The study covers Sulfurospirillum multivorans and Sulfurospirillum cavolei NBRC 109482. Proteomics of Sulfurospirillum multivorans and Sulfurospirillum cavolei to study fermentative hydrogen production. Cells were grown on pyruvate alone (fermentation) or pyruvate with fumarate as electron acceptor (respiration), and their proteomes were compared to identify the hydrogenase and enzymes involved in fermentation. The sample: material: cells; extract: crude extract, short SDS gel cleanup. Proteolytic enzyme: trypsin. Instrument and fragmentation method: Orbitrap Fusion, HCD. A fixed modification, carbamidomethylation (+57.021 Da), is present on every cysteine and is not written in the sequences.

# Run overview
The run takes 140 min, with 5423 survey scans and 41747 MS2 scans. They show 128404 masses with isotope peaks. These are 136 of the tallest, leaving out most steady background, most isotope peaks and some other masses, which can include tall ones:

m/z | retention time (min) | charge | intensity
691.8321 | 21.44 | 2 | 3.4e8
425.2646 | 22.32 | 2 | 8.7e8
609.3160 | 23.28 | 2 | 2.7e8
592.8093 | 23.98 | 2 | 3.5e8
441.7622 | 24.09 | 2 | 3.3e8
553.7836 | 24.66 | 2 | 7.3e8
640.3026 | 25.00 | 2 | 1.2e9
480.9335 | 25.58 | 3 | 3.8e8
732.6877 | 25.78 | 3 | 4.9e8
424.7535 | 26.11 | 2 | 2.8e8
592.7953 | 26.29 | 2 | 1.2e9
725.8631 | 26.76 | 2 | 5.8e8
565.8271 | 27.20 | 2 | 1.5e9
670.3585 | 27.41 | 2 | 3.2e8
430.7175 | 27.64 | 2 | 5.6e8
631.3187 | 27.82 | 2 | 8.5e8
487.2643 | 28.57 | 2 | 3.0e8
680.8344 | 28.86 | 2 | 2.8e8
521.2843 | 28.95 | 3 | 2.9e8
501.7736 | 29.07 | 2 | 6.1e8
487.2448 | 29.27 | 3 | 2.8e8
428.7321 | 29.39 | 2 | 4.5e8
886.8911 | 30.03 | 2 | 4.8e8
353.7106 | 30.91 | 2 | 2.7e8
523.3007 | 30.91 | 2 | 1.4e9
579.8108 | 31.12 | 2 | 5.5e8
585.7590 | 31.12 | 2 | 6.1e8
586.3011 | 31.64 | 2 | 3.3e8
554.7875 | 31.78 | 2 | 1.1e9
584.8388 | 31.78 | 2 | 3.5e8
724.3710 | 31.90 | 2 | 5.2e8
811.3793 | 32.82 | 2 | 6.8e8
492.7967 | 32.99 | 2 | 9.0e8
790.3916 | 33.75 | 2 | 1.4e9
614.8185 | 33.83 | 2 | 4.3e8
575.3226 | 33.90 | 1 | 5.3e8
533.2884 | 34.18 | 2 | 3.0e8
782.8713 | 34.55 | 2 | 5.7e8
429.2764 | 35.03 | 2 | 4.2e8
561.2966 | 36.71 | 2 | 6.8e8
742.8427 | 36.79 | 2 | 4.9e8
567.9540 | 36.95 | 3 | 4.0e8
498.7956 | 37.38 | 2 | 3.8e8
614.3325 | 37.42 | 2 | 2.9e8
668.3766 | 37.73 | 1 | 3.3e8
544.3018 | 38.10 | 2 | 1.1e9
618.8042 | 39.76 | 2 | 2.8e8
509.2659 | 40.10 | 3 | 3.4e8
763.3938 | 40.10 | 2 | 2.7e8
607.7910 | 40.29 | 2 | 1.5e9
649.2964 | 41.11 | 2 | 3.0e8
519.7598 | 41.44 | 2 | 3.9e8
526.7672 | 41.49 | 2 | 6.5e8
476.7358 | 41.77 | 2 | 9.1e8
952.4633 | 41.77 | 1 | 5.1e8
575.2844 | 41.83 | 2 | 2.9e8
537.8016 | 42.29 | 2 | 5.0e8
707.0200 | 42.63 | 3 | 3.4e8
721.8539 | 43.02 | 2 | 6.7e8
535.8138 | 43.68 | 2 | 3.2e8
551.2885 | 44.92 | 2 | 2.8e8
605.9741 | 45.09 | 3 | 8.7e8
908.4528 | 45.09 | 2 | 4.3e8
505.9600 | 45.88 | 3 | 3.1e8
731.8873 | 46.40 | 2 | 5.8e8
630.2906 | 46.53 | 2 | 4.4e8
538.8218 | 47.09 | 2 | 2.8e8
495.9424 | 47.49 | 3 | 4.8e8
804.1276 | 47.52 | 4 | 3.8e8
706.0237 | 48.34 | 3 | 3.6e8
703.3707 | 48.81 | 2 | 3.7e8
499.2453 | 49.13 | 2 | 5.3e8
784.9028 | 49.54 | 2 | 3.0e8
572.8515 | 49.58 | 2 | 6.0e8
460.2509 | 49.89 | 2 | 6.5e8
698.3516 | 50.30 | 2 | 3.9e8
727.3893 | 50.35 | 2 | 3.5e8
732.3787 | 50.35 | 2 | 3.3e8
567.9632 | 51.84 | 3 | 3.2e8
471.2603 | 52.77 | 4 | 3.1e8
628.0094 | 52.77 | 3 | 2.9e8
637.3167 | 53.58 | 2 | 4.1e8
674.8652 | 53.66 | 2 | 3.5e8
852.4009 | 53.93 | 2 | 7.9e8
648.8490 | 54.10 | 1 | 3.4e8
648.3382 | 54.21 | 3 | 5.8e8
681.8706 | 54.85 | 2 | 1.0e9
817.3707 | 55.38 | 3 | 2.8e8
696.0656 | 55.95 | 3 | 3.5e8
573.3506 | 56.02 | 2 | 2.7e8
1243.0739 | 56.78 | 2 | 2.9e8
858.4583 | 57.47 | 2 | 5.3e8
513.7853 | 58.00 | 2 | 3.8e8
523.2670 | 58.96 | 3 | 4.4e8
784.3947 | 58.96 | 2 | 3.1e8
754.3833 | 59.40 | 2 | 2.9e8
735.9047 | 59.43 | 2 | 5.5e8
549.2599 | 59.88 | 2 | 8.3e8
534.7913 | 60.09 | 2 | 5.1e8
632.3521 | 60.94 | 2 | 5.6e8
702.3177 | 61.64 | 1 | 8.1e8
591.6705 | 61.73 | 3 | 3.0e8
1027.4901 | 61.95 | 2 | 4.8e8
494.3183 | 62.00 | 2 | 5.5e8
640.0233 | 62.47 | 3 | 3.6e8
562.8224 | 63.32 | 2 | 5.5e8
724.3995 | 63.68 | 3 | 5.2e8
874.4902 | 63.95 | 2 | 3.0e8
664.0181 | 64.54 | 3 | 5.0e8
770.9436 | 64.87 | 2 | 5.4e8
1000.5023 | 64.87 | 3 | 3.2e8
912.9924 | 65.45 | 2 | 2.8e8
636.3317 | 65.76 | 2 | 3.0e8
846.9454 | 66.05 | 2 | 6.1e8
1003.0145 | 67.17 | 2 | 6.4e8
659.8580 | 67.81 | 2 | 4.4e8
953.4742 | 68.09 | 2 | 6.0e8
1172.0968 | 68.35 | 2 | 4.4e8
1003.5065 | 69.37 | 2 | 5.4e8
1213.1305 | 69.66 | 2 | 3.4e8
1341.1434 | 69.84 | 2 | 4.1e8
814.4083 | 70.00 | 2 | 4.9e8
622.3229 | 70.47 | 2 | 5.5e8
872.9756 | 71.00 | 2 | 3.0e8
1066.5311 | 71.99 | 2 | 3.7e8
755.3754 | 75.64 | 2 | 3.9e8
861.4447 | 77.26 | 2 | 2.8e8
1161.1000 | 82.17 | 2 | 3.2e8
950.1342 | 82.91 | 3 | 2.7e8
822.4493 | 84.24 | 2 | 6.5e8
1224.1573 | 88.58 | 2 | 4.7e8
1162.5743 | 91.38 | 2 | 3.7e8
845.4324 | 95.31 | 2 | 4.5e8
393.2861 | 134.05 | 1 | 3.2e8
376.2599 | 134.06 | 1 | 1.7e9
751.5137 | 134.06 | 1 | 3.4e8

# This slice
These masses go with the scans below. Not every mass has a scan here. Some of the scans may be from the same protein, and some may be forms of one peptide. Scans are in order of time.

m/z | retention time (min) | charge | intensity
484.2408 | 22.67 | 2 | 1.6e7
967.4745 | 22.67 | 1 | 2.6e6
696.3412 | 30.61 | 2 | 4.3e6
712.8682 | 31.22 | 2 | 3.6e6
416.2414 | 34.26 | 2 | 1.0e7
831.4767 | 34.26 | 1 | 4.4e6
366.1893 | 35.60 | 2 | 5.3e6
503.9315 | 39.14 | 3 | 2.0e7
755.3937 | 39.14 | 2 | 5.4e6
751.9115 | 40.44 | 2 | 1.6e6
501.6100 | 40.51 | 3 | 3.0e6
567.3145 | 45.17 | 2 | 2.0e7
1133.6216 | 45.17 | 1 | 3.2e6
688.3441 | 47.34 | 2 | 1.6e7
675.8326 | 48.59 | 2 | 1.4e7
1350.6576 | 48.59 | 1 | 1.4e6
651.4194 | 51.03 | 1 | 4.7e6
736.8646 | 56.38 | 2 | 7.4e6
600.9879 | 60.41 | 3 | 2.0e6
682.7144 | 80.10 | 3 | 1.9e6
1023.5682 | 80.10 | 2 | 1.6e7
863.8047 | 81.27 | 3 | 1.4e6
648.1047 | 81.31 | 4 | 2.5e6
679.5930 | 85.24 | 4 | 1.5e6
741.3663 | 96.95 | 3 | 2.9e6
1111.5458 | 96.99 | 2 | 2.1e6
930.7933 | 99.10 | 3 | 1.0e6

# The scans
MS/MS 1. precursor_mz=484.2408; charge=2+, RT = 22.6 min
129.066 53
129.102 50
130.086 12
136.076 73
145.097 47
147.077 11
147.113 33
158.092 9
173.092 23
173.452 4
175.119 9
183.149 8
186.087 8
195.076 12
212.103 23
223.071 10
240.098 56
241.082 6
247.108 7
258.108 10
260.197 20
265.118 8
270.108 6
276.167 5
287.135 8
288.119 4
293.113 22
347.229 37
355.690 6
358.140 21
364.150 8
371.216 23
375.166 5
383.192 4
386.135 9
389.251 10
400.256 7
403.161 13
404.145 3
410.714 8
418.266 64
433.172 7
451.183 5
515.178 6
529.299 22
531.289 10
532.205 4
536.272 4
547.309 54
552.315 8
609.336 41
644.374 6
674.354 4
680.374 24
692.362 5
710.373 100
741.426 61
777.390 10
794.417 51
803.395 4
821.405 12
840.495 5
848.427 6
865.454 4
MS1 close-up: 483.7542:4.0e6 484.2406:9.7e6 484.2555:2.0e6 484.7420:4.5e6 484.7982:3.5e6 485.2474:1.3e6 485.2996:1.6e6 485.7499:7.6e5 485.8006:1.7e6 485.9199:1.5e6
Matched peaks:
  147.113 y1
  260.197 y2
  347.229 y3
  418.266 y4
  547.309 y5
  710.373 y6
  355.690 y6++
  258.108 b2
  129.102 y1-H2O
  130.086 y1-NH3
  400.256 y4-H2O
  529.299 y5-H2O
  692.362 y6-H2O
  821.405 y7-NH3
  410.714 y7-H2O++
  240.098 b2-H2O
  241.082 b2-NH3
  403.161 b3-H2O
  404.145 b3-NH3
  532.205 b4-H2O
  265.118 internal-YE-CO
  270.108 internal-EAS-H2O
  288.119 internal-EAS
  293.113 internal-YE
  364.150 internal-YEA
  451.183 internal-YEAS
  136.076 Y immonium
Peptide call: EQYEASLK, high
Source protein: 5-methyltetrahydropteroyltriglutamate--homocysteine S-methyltransferase (metE, A0AA86AMS5)
Probable co-eluting peptide: TANAGYLTR [z=2] - b2 173.092, y1 175.119, y2 276.167, b3 287.135, y3 389.251, y4 552.315, y5 609.336, y6 680.374, y7 794.417, y8 865.454

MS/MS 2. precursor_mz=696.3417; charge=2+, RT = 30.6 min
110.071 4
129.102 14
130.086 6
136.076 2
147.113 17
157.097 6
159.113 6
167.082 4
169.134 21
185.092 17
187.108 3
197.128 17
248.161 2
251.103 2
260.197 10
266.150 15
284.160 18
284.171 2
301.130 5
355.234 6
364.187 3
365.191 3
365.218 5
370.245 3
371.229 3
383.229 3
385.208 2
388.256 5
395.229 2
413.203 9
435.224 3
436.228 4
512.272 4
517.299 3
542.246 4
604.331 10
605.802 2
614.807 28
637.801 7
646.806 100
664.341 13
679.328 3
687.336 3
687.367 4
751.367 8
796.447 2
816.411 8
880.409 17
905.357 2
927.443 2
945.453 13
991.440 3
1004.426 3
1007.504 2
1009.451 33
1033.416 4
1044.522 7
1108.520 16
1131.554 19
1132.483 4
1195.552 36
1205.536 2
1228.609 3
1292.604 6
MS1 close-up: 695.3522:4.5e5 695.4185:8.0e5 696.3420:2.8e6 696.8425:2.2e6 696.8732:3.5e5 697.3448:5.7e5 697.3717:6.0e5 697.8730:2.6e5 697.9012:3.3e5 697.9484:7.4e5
Matched peaks:
  147.113 y1
  260.197 y2
  388.256 y3
  517.299 y4
  604.331 y5
  751.367 y6
  880.409 y7
  1009.451 y8
  1108.520 y9
  1195.552 y10
  1292.604 y11
  646.806 y11++
  197.128 b2
  284.160 b3
  383.229 b4
  512.272 b5
  1004.426 b9
  1132.483 b10
  129.102 y1-H2O
  130.086 y1-NH3
  370.245 y3-H2O
  371.229 y3-NH3
  687.367 y6-CH4SO
  816.411 y7-CH4SO
  945.453 y8-CH4SO
  991.440 y8-H2O
  1044.522 y9-CH4SO
  1131.554 y10-CH4SO
  1228.609 y11-CH4SO
  614.807 y11-CH4SO++
  637.801 y11-H2O++
  266.150 b3-H2O
  365.218 b4-H2O
  169.134 a2
  355.234 a4
  664.341 precursor-CH4SO++
  687.336 precursor-H2O++
  157.097 internal-PS-CO
  159.113 internal-SV-CO
  167.082 internal-PS-H2O
  185.092 internal-PS
  187.108 internal-SV
  413.203 internal-PSVE
  542.246 internal-PSVEE
Peptide call: VPSVEEM[Oxidation]SEQIK, high
Source protein: 5-methyltetrahydropteroyltriglutamate--homocysteine S-methyltransferase (metE, A0AA86AMS5)

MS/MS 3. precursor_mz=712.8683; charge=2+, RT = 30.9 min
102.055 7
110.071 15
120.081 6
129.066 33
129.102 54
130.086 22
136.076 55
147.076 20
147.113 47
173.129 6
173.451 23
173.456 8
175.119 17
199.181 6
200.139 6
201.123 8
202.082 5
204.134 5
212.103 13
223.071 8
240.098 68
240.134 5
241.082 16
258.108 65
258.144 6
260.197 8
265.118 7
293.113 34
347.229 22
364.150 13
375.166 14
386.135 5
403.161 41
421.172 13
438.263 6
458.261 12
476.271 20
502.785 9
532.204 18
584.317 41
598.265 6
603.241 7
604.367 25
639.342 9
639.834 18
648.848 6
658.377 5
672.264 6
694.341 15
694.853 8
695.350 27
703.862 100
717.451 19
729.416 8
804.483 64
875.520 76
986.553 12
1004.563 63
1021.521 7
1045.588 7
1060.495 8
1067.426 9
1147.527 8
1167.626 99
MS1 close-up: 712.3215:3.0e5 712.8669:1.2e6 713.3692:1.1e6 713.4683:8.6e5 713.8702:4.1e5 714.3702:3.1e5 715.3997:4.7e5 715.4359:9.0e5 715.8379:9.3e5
Compared with scan 1, this peptide measures about 457.25 Da heavier. Shared peaks include scan 1's b2, y1, y2 and y3. Moved by the same mass, divided by the ion's charge: scan 1's y4 to 875.520 (y8 here), y5 to 1004.563 (y9 here), y6 to 1167.626 (y10 here), y6++ to 584.317 (y10++ here).
Matched peaks:
  147.113 y1
  260.197 y2
  347.229 y3
  476.271 y4
  604.367 y5
  717.451 y6
  804.483 y7
  875.520 y8
  438.263 y8++
  1004.563 y9
  502.785 y9++
  1167.626 y10
  584.317 y10++
  258.108 b2
  421.172 b3
  129.102 y1-H2O
  130.086 y1-NH3
  458.261 y4-H2O
  986.553 y9-H2O
  639.342 y11-H2O++
  639.834 y11-NH3++
  240.098 b2-H2O
  241.082 b2-NH3
  403.161 b3-H2O
  532.204 b4-H2O
  603.241 b5-H2O
  1060.495 b9-H2O
  1147.527 b10-H2O
  102.055 a1
  703.862 precursor-H2O++
  173.129 internal-SL-CO
  201.123 internal-SL
  240.134 internal-KE-H2O
  258.144 internal-KE
  265.118 internal-YE-CO
  293.113 internal-YE
  364.150 internal-YEA
  136.076 Y immonium
Peptide call: EQYEASLKESIK, high
Source protein: 5-methyltetrahydropteroyltriglutamate--homocysteine S-methyltransferase (metE, A0AA86AMS5)

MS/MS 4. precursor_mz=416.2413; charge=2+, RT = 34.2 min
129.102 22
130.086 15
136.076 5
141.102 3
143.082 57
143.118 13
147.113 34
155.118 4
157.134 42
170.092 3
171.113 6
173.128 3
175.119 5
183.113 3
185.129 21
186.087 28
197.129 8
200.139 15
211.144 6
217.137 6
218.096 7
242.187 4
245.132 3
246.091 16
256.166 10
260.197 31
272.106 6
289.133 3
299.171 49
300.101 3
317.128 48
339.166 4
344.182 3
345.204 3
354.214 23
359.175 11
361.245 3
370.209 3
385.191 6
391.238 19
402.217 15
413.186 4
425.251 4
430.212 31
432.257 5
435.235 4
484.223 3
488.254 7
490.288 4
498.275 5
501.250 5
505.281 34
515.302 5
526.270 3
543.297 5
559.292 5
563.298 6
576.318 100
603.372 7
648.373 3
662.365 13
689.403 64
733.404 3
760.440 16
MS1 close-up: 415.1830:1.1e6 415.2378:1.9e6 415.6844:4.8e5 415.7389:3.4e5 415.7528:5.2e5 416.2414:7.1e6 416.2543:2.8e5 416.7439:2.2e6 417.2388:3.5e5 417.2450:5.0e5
Matched peaks:
  147.113 y1
  260.197 y2
  391.238 y3
  505.281 y4
  576.318 y5
  689.403 y6
  345.204 y6++
  760.440 y7
  143.082 b2
  256.166 b3
  129.102 y1-H2O
  130.086 y1-NH3
  242.187 y2-H2O
  488.254 y4-NH3
  559.292 y5-NH3
  157.134 internal-AL-CO
  185.129 internal-AL
  186.087 internal-AN
  217.137 internal-MI-CO
  218.096 internal-NM-CO
  245.132 internal-MI
  246.091 internal-NM
  299.171 internal-LAN
  317.128 internal-ANM
  359.175 internal-NMI
  370.209 internal-ALAN
  430.212 internal-LANM
Peptide call: AALANMIK, high
Source protein: 5-methyltetrahydropteroyltriglutamate--homocysteine S-methyltransferase (metE, A0AA86AMS5)

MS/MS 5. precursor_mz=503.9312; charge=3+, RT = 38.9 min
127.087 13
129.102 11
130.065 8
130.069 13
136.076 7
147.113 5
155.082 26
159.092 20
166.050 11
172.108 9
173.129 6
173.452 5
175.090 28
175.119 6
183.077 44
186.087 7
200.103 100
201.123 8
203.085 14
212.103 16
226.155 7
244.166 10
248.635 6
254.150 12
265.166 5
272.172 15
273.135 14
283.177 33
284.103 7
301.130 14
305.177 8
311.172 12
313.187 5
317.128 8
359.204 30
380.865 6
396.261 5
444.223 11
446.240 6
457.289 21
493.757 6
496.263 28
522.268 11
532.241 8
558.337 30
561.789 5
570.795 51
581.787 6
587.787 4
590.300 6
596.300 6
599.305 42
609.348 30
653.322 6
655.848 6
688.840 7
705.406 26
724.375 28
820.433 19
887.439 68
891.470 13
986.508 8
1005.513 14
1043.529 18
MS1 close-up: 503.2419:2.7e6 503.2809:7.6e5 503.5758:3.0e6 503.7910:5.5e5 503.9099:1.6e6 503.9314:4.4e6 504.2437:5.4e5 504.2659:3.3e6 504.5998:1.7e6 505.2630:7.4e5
Matched peaks:
  175.119 y1
  272.172 y2
  359.204 y3
  496.263 y4
  248.635 y4++
  609.348 y5
  305.177 y5++
  724.375 y6
  887.439 y7
  444.223 y7++
  986.508 y8
  493.757 y8++
  1043.529 y9
  522.268 y9++
  570.795 y10++
  599.305 y11++
  655.848 y12++
  200.103 b2
  313.187 b3
  561.789 y10-H2O++
  590.300 y11-H2O++
  183.077 b2-NH3
  172.108 a2
  127.087 internal-GP-CO
  155.082 internal-GP
  212.103 internal-GPG
  254.150 internal-PGV
  311.172 internal-GPGV
  532.241 internal-PGVYD
  136.076 Y immonium
Peptide call: AQIGPGVYDIHSPR, high
Source protein: 5-methyltetrahydropteroyltriglutamate--homocysteine S-methyltransferase (metE, A0AA86AMS5)
Probable co-eluting peptide: MANWNADFTGRPK [z=3] - y1 147.113, b2 203.085, y2 244.166, b3 317.128, y4 457.289, y5 558.337, y6 705.406, y7 820.433, y8 891.470, y9 1005.513

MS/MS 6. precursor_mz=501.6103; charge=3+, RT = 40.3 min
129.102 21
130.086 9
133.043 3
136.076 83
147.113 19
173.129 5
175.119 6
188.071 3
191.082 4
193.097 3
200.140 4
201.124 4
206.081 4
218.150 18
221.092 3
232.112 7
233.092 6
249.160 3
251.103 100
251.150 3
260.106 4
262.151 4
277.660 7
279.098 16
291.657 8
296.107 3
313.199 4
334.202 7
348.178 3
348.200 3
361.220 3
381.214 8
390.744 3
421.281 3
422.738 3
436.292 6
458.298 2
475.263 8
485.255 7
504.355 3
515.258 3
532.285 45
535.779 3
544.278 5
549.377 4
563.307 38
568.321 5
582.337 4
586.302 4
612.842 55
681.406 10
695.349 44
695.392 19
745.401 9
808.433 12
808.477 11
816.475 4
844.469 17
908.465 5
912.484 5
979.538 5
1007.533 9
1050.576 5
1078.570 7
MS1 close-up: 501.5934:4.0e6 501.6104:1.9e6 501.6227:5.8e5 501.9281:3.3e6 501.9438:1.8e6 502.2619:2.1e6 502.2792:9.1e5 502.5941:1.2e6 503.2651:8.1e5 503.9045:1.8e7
Matched peaks:
  175.119 y1
  262.151 y2
  361.220 y3
  475.263 y4
  532.285 y5
  695.349 y6
  348.178 y6++
  808.433 y7
  260.106 b2
  485.255 b4
  291.657 b5++
  695.392 b6
  348.200 b6++
  808.477 b7
  515.258 y5-NH3
  133.043 a1
  232.112 a2
  421.281 internal-PPLL
  436.292 internal-KPPL
  136.076 Y immonium
Peptide call: CVKPPLLYGNVSR, high
Source protein: 5-methyltetrahydropteroyltriglutamate--homocysteine S-methyltransferase (metE, A0AA86AMS5)

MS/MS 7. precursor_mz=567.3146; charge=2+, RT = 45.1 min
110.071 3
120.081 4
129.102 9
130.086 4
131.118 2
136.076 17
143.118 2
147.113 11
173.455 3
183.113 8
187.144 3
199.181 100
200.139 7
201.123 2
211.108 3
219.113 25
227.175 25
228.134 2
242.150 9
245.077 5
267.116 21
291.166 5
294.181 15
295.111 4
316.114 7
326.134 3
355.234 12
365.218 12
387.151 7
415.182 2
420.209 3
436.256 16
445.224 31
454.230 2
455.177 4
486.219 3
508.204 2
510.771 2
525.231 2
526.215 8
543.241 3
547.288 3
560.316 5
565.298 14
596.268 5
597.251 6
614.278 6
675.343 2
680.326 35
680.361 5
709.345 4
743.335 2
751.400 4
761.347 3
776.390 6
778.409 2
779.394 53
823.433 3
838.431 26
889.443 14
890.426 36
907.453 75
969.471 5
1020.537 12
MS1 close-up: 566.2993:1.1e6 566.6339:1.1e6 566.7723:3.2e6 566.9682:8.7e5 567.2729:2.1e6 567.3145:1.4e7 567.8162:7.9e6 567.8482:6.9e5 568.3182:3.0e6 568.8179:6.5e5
Matched peaks:
  147.113 y1
  294.181 y2
  365.218 y3
  436.256 y4
  565.298 y5
  680.326 y6
  779.394 y7
  907.453 y8
  454.230 y8++
  1020.537 y9
  510.771 y9++
  227.175 b2
  355.234 b3
  129.102 y1-H2O
  130.086 y1-NH3
  547.288 y5-H2O
  889.443 y8-H2O
  890.426 y8-NH3
  445.224 y8-H2O++
  680.361 b6-H2O
  751.400 b7-H2O
  199.181 a2
  200.139 internal-QV-CO
  219.113 internal-AF
  228.134 internal-QV
  242.150 internal-IQ
  245.077 internal-DE
  316.114 internal-DEA
  387.151 internal-DEAA
  415.182 internal-VDEA
  120.081 F immonium
Peptide call: IIQVDEAAFK, high
Source protein: 5-methyltetrahydropteroyltriglutamate--homocysteine S-methyltransferase (metE, A0AA86AMS5)
Probable co-eluting peptide: YMSALFEGSK [z=2] - y3 291.166, b2 295.111, y4 420.209, y8 838.431, y9 969.471

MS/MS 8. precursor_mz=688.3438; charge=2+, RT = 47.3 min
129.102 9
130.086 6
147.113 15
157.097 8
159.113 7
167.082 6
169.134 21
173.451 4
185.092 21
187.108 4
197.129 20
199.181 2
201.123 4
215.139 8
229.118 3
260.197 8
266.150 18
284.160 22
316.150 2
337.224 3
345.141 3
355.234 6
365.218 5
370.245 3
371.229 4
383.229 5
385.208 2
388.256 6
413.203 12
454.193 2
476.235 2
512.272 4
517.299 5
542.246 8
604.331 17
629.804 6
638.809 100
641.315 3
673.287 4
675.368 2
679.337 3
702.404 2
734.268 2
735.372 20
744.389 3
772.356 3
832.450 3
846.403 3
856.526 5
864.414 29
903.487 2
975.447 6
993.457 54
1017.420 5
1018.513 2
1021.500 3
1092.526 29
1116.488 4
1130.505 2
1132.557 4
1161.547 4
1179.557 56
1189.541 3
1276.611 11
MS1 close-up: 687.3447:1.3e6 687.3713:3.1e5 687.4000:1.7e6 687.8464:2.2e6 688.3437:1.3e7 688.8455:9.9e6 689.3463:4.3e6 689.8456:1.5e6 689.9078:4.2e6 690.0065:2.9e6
Compared with scan 2, this peptide measures about 16.00 Da lighter. Recurring here: scan 2's b3, b4, b5, y1, y2, y3, y4 and y5. Moved by the same mass: that scan's b10 to 1116.488, y6 to 735.372, y7 to 864.414, y8 to 993.457, y9 to 1092.526.
Matched peaks:
  147.113 y1
  260.197 y2
  388.256 y3
  517.299 y4
  604.331 y5
  735.372 y6
  864.414 y7
  993.457 y8
  1092.526 y9
  1179.557 y10
  1276.611 y11
  638.809 y11++
  197.129 b2
  284.160 b3
  383.229 b4
  512.272 b5
  641.315 b6
  772.356 b7
  1116.488 b10
  129.102 y1-H2O
  130.086 y1-NH3
  370.245 y3-H2O
  371.229 y3-NH3
  846.403 y7-H2O
  975.447 y8-H2O
  1161.547 y10-H2O
  629.804 y11-H2O++
  266.150 b3-H2O
  365.218 b4-H2O
  169.134 a2
  355.234 a4
  679.337 precursor-H2O++
  157.097 internal-PS-CO
  159.113 internal-SV-CO
  167.082 internal-PS-H2O
  185.092 internal-PS
  187.108 internal-SV
  201.123 internal-VE-CO
  229.118 internal-VE
  316.150 internal-SVE
  345.141 internal-SEQ
  413.203 internal-PSVE
  542.246 internal-PSVEE
  673.287 internal-PSVEEM
Peptide call: VPSVEEMSEQIK, high
Source protein: 5-methyltetrahydropteroyltriglutamate--homocysteine S-methyltransferase (metE, A0AA86AMS5)

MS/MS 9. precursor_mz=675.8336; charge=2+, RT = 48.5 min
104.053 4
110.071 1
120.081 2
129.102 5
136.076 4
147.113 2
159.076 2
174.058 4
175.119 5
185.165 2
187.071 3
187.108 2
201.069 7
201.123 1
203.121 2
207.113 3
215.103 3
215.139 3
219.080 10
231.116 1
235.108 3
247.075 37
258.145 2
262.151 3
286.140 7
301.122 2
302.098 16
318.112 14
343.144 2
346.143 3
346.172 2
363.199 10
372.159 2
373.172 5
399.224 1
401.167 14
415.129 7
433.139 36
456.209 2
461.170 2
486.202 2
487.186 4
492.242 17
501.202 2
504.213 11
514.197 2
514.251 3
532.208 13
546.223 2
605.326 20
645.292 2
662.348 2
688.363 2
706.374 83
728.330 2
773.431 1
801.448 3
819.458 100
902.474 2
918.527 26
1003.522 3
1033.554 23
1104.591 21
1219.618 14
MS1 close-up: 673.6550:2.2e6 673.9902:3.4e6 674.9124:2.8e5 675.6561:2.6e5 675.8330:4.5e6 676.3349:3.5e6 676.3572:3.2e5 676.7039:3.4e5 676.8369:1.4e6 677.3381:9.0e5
Matched peaks:
  175.119 y1
  262.151 y2
  363.199 y3
  492.242 y4
  605.326 y5
  706.374 y6
  819.458 y7
  918.527 y8
  1033.554 y9
  1104.591 y10
  1219.618 y11
  247.075 b2
  318.112 b3
  433.139 b4
  532.208 b5
  645.292 b6
  346.172 y3-NH3
  688.363 y6-H2O
  801.448 y7-H2O
  415.129 b4-H2O
  514.197 b5-H2O
  728.330 b7-H2O
  219.080 a2
  504.213 a5
  159.076 internal-DA-CO
  187.071 internal-DA
  187.108 internal-DV-CO
  215.103 internal-DV
  215.139 internal-IT
  286.140 internal-ADV
  302.098 internal-DAD
  399.224 internal-ADVI
  401.167 internal-DADV
  104.053 M immonium
Peptide call: MDADVITIETSR, high
Source protein: 5-methyltetrahydropteroyltriglutamate--homocysteine S-methyltransferase (metE, A0AA86AMS5)

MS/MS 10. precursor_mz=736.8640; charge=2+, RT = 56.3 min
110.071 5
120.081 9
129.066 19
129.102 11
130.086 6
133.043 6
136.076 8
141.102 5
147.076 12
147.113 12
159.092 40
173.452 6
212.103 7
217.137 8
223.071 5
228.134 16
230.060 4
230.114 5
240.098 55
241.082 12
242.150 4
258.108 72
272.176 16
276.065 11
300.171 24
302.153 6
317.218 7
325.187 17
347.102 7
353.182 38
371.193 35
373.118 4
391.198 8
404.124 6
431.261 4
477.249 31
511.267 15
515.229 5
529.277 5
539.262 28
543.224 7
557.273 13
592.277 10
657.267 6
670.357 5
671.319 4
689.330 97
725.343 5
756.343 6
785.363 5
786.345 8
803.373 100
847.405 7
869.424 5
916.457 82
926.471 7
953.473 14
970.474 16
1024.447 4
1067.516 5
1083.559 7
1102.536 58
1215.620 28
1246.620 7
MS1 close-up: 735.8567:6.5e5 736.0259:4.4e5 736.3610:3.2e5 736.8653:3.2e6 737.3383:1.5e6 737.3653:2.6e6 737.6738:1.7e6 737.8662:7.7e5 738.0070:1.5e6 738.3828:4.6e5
Matched peaks:
  147.113 y1
  317.218 y3
  477.249 y4
  592.277 y5
  689.330 y6
  803.373 y7
  916.457 y8
  1102.536 y9
  1215.620 y10
  258.108 b2
  371.193 b3
  557.273 b4
  670.357 b5
  129.102 y1-H2O
  130.086 y1-NH3
  671.319 y6-H2O
  785.363 y7-H2O
  786.345 y7-NH3
  240.098 b2-H2O
  241.082 b2-NH3
  353.182 b3-H2O
  539.262 b4-H2O
  230.114 a2
  529.277 a4
  212.103 internal-NP
  242.150 internal-QL
  272.176 internal-LW-CO
  276.065 internal-DC
  300.171 internal-LW
  325.187 internal-INP
  373.118 internal-PDC
  511.267 internal-WINP
  543.224 internal-PDCGL
  133.043 C(cam) immonium
  159.092 W immonium
Peptide call: EQLWINPDCGLK, high
Source protein: 5-methyltetrahydropteroyltriglutamate--homocysteine S-methyltransferase (metE, A0AA86AMS5)
Probable co-eluting peptide: LNYLTLTDETYK [z=2] - b2 228.134, b3 391.198, y6 756.343, y7 869.424, y8 970.474, y9 1083.559, y10 1246.620

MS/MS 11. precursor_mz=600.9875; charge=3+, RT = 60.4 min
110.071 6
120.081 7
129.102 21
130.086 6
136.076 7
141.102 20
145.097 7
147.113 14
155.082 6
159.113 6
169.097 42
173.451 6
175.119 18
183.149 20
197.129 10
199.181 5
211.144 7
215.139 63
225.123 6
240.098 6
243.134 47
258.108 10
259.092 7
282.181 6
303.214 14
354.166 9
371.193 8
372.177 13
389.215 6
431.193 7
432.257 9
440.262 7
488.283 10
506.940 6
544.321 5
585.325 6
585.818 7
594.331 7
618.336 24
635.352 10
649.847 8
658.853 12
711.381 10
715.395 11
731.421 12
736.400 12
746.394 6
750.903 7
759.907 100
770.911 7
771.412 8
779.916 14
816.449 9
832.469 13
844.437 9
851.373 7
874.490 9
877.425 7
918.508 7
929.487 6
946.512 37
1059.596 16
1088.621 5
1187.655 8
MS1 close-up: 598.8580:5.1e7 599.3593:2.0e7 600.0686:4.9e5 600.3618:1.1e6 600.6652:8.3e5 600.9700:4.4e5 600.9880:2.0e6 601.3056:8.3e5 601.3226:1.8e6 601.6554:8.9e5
Matched peaks:
  175.119 y1
  303.214 y2
  432.257 y3
  618.336 y4
  731.421 y5
  832.469 y6
  946.512 y7
  1059.596 y8
  1187.655 y9
  594.331 y9++
  658.853 y10++
  715.395 y11++
  779.916 y12++
  844.437 y13++
  243.134 b2
  372.177 b3
  929.487 y7-NH3
  585.325 y9-H2O++
  585.818 y9-NH3++
  649.847 y10-H2O++
  770.911 y12-H2O++
  225.123 b2-H2O
  354.166 b3-H2O
  215.139 a2
  240.098 internal-EQ-H2O
  258.108 internal-EQ
  259.092 internal-EE
  371.193 internal-LEQ
  771.412 y12-H2O++ 13C
Peptide call: LEELEQINTLWEKR, high
Source protein: 5-methyltetrahydropteroyltriglutamate--homocysteine S-methyltransferase (metE, A0AA86AMS5)
Probable co-eluting peptide: MELHPENLTTFVVDR [z=3] - y3 389.215, y4 488.283, y5 635.352, y6 736.400, b7 851.373

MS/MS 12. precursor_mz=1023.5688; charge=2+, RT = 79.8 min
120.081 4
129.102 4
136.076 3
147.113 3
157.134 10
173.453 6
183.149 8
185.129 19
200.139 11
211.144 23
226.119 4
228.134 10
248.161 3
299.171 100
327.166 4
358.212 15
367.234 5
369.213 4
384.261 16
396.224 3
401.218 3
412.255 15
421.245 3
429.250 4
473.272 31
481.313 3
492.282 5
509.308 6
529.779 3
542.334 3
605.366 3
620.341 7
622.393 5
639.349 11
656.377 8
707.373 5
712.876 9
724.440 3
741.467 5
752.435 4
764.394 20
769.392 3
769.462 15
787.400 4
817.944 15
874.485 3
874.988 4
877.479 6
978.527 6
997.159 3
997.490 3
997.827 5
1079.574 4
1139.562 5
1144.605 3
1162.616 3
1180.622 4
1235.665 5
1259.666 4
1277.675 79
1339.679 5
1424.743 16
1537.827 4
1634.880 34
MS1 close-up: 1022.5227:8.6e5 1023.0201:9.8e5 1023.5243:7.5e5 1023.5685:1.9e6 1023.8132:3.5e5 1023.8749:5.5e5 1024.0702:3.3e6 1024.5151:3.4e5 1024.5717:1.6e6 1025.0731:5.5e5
Matched peaks:
  147.113 y1
  248.161 y2
  473.272 y4
  620.341 y5
  707.373 y6
  764.394 y7
  877.479 y8
  978.527 y9
  1079.574 y10
  1180.622 y11
  1277.675 y12
  1424.743 y13
  712.876 y13++
  1537.827 y14
  1634.880 y15
  817.944 y15++
  874.485 y16++
  185.129 b2
  299.171 b3
  412.255 b4
  509.308 b5
  622.393 b6
  769.462 b7
  129.102 y1-H2O
  358.212 y3-H2O
  1162.616 y11-H2O
  1259.666 y12-H2O
  492.282 b5-NH3
  605.366 b6-NH3
  752.435 b7-NH3
  157.134 a2
  384.261 a4
  481.313 a5
  741.467 a7
  183.149 internal-LP-CO
  200.139 internal-LN-CO
  211.144 internal-LP
  226.119 internal-PQ
  228.134 internal-LN
  327.166 internal-PQT
  120.081 F immonium
  874.988 y16++ 13C
Peptide call: ALNLPLFPTTTIGSFPQTK, high
Source protein: 5-methyltetrahydropteroyltriglutamate--homocysteine S-methyltransferase (metE, A0AA86AMS5)

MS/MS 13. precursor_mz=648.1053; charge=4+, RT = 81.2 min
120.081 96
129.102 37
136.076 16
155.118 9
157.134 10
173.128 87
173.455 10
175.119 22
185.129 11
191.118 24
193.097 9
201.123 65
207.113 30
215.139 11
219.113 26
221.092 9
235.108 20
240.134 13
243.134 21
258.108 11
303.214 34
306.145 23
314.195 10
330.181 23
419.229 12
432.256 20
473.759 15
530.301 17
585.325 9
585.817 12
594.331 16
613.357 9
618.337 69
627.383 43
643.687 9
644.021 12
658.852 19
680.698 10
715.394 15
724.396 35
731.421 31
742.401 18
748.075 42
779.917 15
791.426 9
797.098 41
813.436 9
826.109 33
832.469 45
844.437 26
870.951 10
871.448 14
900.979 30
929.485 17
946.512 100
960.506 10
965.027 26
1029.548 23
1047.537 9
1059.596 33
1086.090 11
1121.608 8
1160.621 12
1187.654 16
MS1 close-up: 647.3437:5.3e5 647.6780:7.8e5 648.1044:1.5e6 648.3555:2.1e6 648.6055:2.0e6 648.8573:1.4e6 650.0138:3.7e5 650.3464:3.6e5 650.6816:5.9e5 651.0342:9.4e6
Relative to scan 11, the neutral mass is about 788.45 Da heavier. The peaks in common include scan 11's y7, y8, y9, y9++, y10++, y11++, y12++ and y13++. Shifted by that mass: that scan's b3 to 1160.621 (b10 here).
Matched peaks:
  175.119 y1
  303.214 y2
  432.256 y3
  618.337 y4
  731.421 y5
  832.469 y6
  946.512 y7
  473.759 y7++
  1059.596 y8
  530.301 y8++
  1187.654 y9
  594.331 y9++
  658.852 y10++
  715.394 y11++
  779.917 y12++
  844.437 y13++
  900.979 y14++
  965.027 y15++
  643.687 y15+++
  1029.548 y16++
  1086.090 y17++
  724.396 y17+++
  1121.608 y18++
  748.075 y18+++
  797.098 y19+++
  826.109 y20+++
  201.123 b2
  419.229 b4
  1160.621 b10
  929.485 y7-NH3
  585.325 y9-H2O++
  585.817 y9-NH3++
  330.181 b3-H2O
  813.436 b14-H2O++
  870.951 b15-NH3++
  173.128 a2
  157.134 internal-AL-CO
  185.129 internal-AL
  191.118 internal-FA-CO
  207.113 internal-SF-CO
  215.139 internal-TL
  219.113 internal-FA
  235.108 internal-SF
  243.134 internal-LE
  258.108 internal-EQ
  306.145 internal-SFA
  120.081 F immonium
  644.021 y15+++ 13C
  871.448 b15-NH3++ 13C
Peptide call: LSFALEKLEELEQINTLWEKR, high
Source protein: 5-methyltetrahydropteroyltriglutamate--homocysteine S-methyltransferase (metE, A0AA86AMS5)

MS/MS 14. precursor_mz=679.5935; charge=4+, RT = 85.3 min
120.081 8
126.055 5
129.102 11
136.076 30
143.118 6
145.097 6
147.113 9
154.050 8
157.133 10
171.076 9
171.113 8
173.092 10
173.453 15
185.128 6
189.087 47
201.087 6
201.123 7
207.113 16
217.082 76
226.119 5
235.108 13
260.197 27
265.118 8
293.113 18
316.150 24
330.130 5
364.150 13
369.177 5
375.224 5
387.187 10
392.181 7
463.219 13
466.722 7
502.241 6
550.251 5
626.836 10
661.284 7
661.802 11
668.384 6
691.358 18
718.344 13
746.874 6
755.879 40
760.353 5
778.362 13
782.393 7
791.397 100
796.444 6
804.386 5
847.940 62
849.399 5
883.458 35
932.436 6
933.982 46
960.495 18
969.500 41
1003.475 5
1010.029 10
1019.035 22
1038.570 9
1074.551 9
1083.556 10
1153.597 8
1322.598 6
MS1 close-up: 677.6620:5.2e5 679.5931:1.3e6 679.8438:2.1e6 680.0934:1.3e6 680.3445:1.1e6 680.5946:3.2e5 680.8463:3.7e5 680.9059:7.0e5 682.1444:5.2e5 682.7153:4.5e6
Matched peaks:
  147.113 y1
  260.197 y2
  375.224 y3
  668.384 y5
  796.444 y6
  1038.570 y8
  1153.597 y9
  626.836 y10++
  691.358 y11++
  755.879 y12++
  791.397 y13++
  847.940 y14++
  883.458 y15++
  933.982 y16++
  969.500 y17++
  1019.035 y18++
  1083.556 y19++
  217.082 b2
  316.150 b3
  387.187 b4
  550.251 b5
  778.362 b7
  849.399 b8
  129.102 y1-H2O
  746.874 y12-H2O++
  782.393 y13-H2O++
  960.495 y17-H2O++
  1010.029 y18-H2O++
  1074.551 y19-H2O++
  369.177 b4-H2O
  661.284 b6-H2O
  760.353 b7-H2O
  932.436 b9-H2O
  1003.475 b10-H2O
  189.087 a2
  143.118 internal-VA-CO
  145.097 internal-AT-CO
  157.133 internal-AI-CO
  171.113 internal-VA
  173.092 internal-AT
  185.128 internal-AI
  201.087 internal-AE
  207.113 internal-AY-CO
  235.108 internal-AY
  265.118 internal-YE-CO
  293.113 internal-YE
  330.130 internal-AEE
  364.150 internal-AYE
  392.181 internal-YEV
  463.219 internal-EVAY
  136.076 Y immonium
Peptide call: SEVAYEVATAIAEEVDELQRHDIK, high
Source protein: 5-methyltetrahydropteroyltriglutamate--homocysteine S-methyltransferase (metE, A0AA86AMS5)

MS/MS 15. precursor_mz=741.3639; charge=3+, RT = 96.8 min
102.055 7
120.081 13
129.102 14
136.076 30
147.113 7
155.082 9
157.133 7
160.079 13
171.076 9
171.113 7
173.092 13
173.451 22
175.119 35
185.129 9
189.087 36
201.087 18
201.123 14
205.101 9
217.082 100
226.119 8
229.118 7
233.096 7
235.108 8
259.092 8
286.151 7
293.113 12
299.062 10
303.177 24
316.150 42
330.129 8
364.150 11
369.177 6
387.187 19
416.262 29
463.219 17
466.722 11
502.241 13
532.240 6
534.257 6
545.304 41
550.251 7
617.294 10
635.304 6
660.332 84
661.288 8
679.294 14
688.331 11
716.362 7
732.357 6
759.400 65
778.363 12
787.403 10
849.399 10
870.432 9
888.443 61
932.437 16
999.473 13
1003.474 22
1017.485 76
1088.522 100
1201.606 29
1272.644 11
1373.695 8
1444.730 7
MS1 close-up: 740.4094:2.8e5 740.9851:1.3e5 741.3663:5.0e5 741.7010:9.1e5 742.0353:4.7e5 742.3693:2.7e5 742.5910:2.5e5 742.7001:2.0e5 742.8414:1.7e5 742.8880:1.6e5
Compared with scan 14, this peptide measures about 493.28 Da lighter. Recurring here: that scan's b2, b3, b4, b5, b7 and b8. Shifted by that mass: that scan's y6 to 303.177 (y2 here), y8 to 545.304 (y4 here), y9 to 660.332 (y5 here).
Matched peaks:
  175.119 y1
  303.177 y2
  416.262 y3
  545.304 y4
  660.332 y5
  759.400 y6
  888.443 y7
  1017.485 y8
  1088.522 y9
  1201.606 y10
  1272.644 y11
  1373.695 y12
  1444.730 y13
  217.082 b2
  316.150 b3
  387.187 b4
  550.251 b5
  679.294 b6
  778.363 b7
  849.399 b8
  286.151 y2-NH3
  870.432 y7-H2O
  999.473 y8-H2O
  369.177 b4-H2O
  532.240 b5-H2O
  661.288 b6-H2O
  932.437 b9-H2O
  1003.474 b10-H2O
  189.087 a2
  155.082 internal-AT-H2O
  157.133 internal-AI-CO
  171.113 internal-VA
  173.092 internal-AT
  185.129 internal-AI
  201.087 internal-AE
  201.123 internal-EV-CO
  229.118 internal-EV
  235.108 internal-AY
  259.092 internal-EE
  293.113 internal-YE
  330.129 internal-AEE
  364.150 internal-AYE
  463.219 internal-EVAY
  102.055 E immonium
  136.076 Y immonium
Peptide call: SEVAYEVATAIAEEVDELQR, high
Source protein: 5-methyltetrahydropteroyltriglutamate--homocysteine S-methyltransferase (metE, A0AA86AMS5)

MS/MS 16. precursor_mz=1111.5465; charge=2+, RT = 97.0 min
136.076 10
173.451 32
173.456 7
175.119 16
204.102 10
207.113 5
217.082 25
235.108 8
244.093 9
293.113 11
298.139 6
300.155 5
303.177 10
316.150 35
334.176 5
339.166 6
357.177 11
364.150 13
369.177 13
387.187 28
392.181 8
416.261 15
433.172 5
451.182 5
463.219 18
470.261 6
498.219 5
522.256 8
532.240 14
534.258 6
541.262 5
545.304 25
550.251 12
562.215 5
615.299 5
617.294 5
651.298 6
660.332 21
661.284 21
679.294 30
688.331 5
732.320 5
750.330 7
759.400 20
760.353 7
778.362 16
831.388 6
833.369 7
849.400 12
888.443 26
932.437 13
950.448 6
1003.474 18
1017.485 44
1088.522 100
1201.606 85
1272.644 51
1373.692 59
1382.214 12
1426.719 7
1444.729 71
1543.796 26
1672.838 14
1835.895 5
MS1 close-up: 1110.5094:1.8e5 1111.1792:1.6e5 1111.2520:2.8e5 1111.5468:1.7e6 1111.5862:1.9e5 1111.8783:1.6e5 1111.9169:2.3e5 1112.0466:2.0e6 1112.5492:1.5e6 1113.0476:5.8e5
The same neutral mass as scan 15, at another charge and at about the same time. Recurring here: that scan's y6, y7, y8, y9, y10, y11, y12 and y13.
Matched peaks:
  175.119 y1
  303.177 y2
  416.261 y3
  545.304 y4
  660.332 y5
  759.400 y6
  888.443 y7
  1017.485 y8
  1088.522 y9
  1201.606 y10
  1272.644 y11
  1373.692 y12
  1444.729 y13
  1543.796 y14
  1672.838 y15
  1835.895 y16
  217.082 b2
  316.150 b3
  387.187 b4
  550.251 b5
  679.294 b6
  778.362 b7
  849.400 b8
  950.448 b9
  1426.719 y13-H2O
  298.139 b3-H2O
  369.177 b4-H2O
  532.240 b5-H2O
  661.284 b6-H2O
  760.353 b7-H2O
  831.388 b8-H2O
  932.437 b9-H2O
  1003.474 b10-H2O
  522.256 a5
  651.298 a6
  207.113 internal-AY-CO
  235.108 internal-AY
  293.113 internal-YE
  300.155 internal-EVA
  334.176 internal-VAY
  364.150 internal-AYE
  392.181 internal-YEV
  463.219 internal-EVAY
  136.076 Y immonium
Peptide call: SEVAYEVATAIAEEVDELQR, high
Source protein: 5-methyltetrahydropteroyltriglutamate--homocysteine S-methyltransferase (metE, A0AA86AMS5)

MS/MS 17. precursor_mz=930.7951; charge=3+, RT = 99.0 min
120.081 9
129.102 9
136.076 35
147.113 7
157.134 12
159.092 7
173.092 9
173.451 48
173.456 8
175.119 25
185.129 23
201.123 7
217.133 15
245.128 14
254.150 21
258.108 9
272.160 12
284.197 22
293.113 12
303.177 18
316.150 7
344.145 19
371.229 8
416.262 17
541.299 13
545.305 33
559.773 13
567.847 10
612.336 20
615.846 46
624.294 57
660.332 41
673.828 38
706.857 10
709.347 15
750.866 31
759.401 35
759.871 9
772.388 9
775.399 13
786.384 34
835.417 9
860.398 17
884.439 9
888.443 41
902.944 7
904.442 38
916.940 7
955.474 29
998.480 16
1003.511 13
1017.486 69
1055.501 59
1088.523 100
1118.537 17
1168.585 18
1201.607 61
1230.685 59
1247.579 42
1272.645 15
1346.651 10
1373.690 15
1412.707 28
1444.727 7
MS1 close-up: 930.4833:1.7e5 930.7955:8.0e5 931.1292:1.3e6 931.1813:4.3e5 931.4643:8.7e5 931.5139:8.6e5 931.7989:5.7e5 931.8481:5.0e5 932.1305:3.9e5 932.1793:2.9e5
Relative to scan 16, the neutral mass is about 568.29 Da heavier. Recurring here: that scan's y6, y7, y8, y9, y10, y11, y12 and y13. Moved by the same mass: that scan's b3 to 884.439 (b8 here), b4 to 955.474 (b9 here), b5 to 1118.537 (b10 here), b6 to 1247.579 (b11 here), b7 to 1346.651 (b12 here).
Matched peaks:
  175.119 y1
  303.177 y2
  416.262 y3
  545.305 y4
  660.332 y5
  759.401 y6
  888.443 y7
  1017.486 y8
  1088.523 y9
  1201.607 y10
  1272.645 y11
  1373.690 y12
  1444.727 y13
  1003.511 y18++
  344.145 b3
  884.439 b8
  955.474 b9
  1118.537 b10
  559.773 b10++
  1247.579 b11
  624.294 b11++
  1346.651 b12
  673.828 b12++
  709.347 b13++
  759.871 b14++
  750.866 b14-H2O++
  786.384 b15-H2O++
  316.150 a3
  173.092 internal-AT
  254.150 internal-VAT-H2O
  272.160 internal-VAT
  293.113 internal-YE
  541.299 internal-PKSEV
  612.336 internal-PKSEVA
  136.076 Y immonium
Peptide call: DDIPKSEVAYEVATAIAEEVDELQR, high
Source protein: 5-methyltetrahydropteroyltriglutamate--homocysteine S-methyltransferase (metE, A0AA86AMS5)
Probable co-eluting peptide: ALVLNSIGLVTALNPFIGYENSTSVAK [z=3] - y1 147.113, b2 185.129, b3 284.197, y8 835.417, y9 998.480, y10 1055.501, y11 1168.585, y13 1412.707

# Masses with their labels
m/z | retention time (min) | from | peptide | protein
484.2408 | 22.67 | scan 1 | EQYEASLK | metE
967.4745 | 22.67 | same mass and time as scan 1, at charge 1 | EQYEASLK | metE
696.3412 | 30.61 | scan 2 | VPSVEEM[Oxidation]SEQIK | metE
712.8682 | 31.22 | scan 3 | EQYEASLKESIK | metE
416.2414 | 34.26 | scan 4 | AALANMIK | metE
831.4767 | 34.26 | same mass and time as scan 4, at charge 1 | AALANMIK | metE
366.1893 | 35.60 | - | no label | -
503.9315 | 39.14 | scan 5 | AQIGPGVYDIHSPR | metE
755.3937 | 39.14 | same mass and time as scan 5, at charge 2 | AQIGPGVYDIHSPR | metE
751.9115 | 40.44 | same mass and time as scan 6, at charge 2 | CVKPPLLYGNVSR | metE
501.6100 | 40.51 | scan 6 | CVKPPLLYGNVSR | metE
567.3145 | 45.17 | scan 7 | IIQVDEAAFK | metE
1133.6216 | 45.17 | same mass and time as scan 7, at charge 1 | IIQVDEAAFK | metE
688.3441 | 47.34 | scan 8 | VPSVEEMSEQIK | metE
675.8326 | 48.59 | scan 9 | MDADVITIETSR | metE
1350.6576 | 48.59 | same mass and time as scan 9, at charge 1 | MDADVITIETSR | metE
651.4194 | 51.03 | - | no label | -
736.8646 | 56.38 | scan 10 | EQLWINPDCGLK | metE
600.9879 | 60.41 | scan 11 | LEELEQINTLWEKR | metE
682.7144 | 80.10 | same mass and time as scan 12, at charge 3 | ALNLPLFPTTTIGSFPQTK | metE
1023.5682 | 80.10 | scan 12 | ALNLPLFPTTTIGSFPQTK | metE
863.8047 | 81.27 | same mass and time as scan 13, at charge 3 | LSFALEKLEELEQINTLWEKR | metE
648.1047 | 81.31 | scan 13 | LSFALEKLEELEQINTLWEKR | metE
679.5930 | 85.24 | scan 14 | SEVAYEVATAIAEEVDELQRHDIK | metE
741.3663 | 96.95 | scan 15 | SEVAYEVATAIAEEVDELQR | metE
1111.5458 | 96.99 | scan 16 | SEVAYEVATAIAEEVDELQR | metE
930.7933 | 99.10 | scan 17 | DDIPKSEVAYEVATAIAEEVDELQR | metE

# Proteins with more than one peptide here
- Scans 1, 2, 3, 4, 5, 6, 7, 8, 9, 10, 11, 12, 13, 14, 15, 16 and 17: 15 peptides of 5-methyltetrahydropteroyltriglutamate--homocysteine S-methyltransferase (metE, A0AA86AMS5). These scans cover residues 343-363, 400-418, 435-446, 496-508, 546-584, 637-648, 664-689, 698-709 and 718-725 of its 731 residues.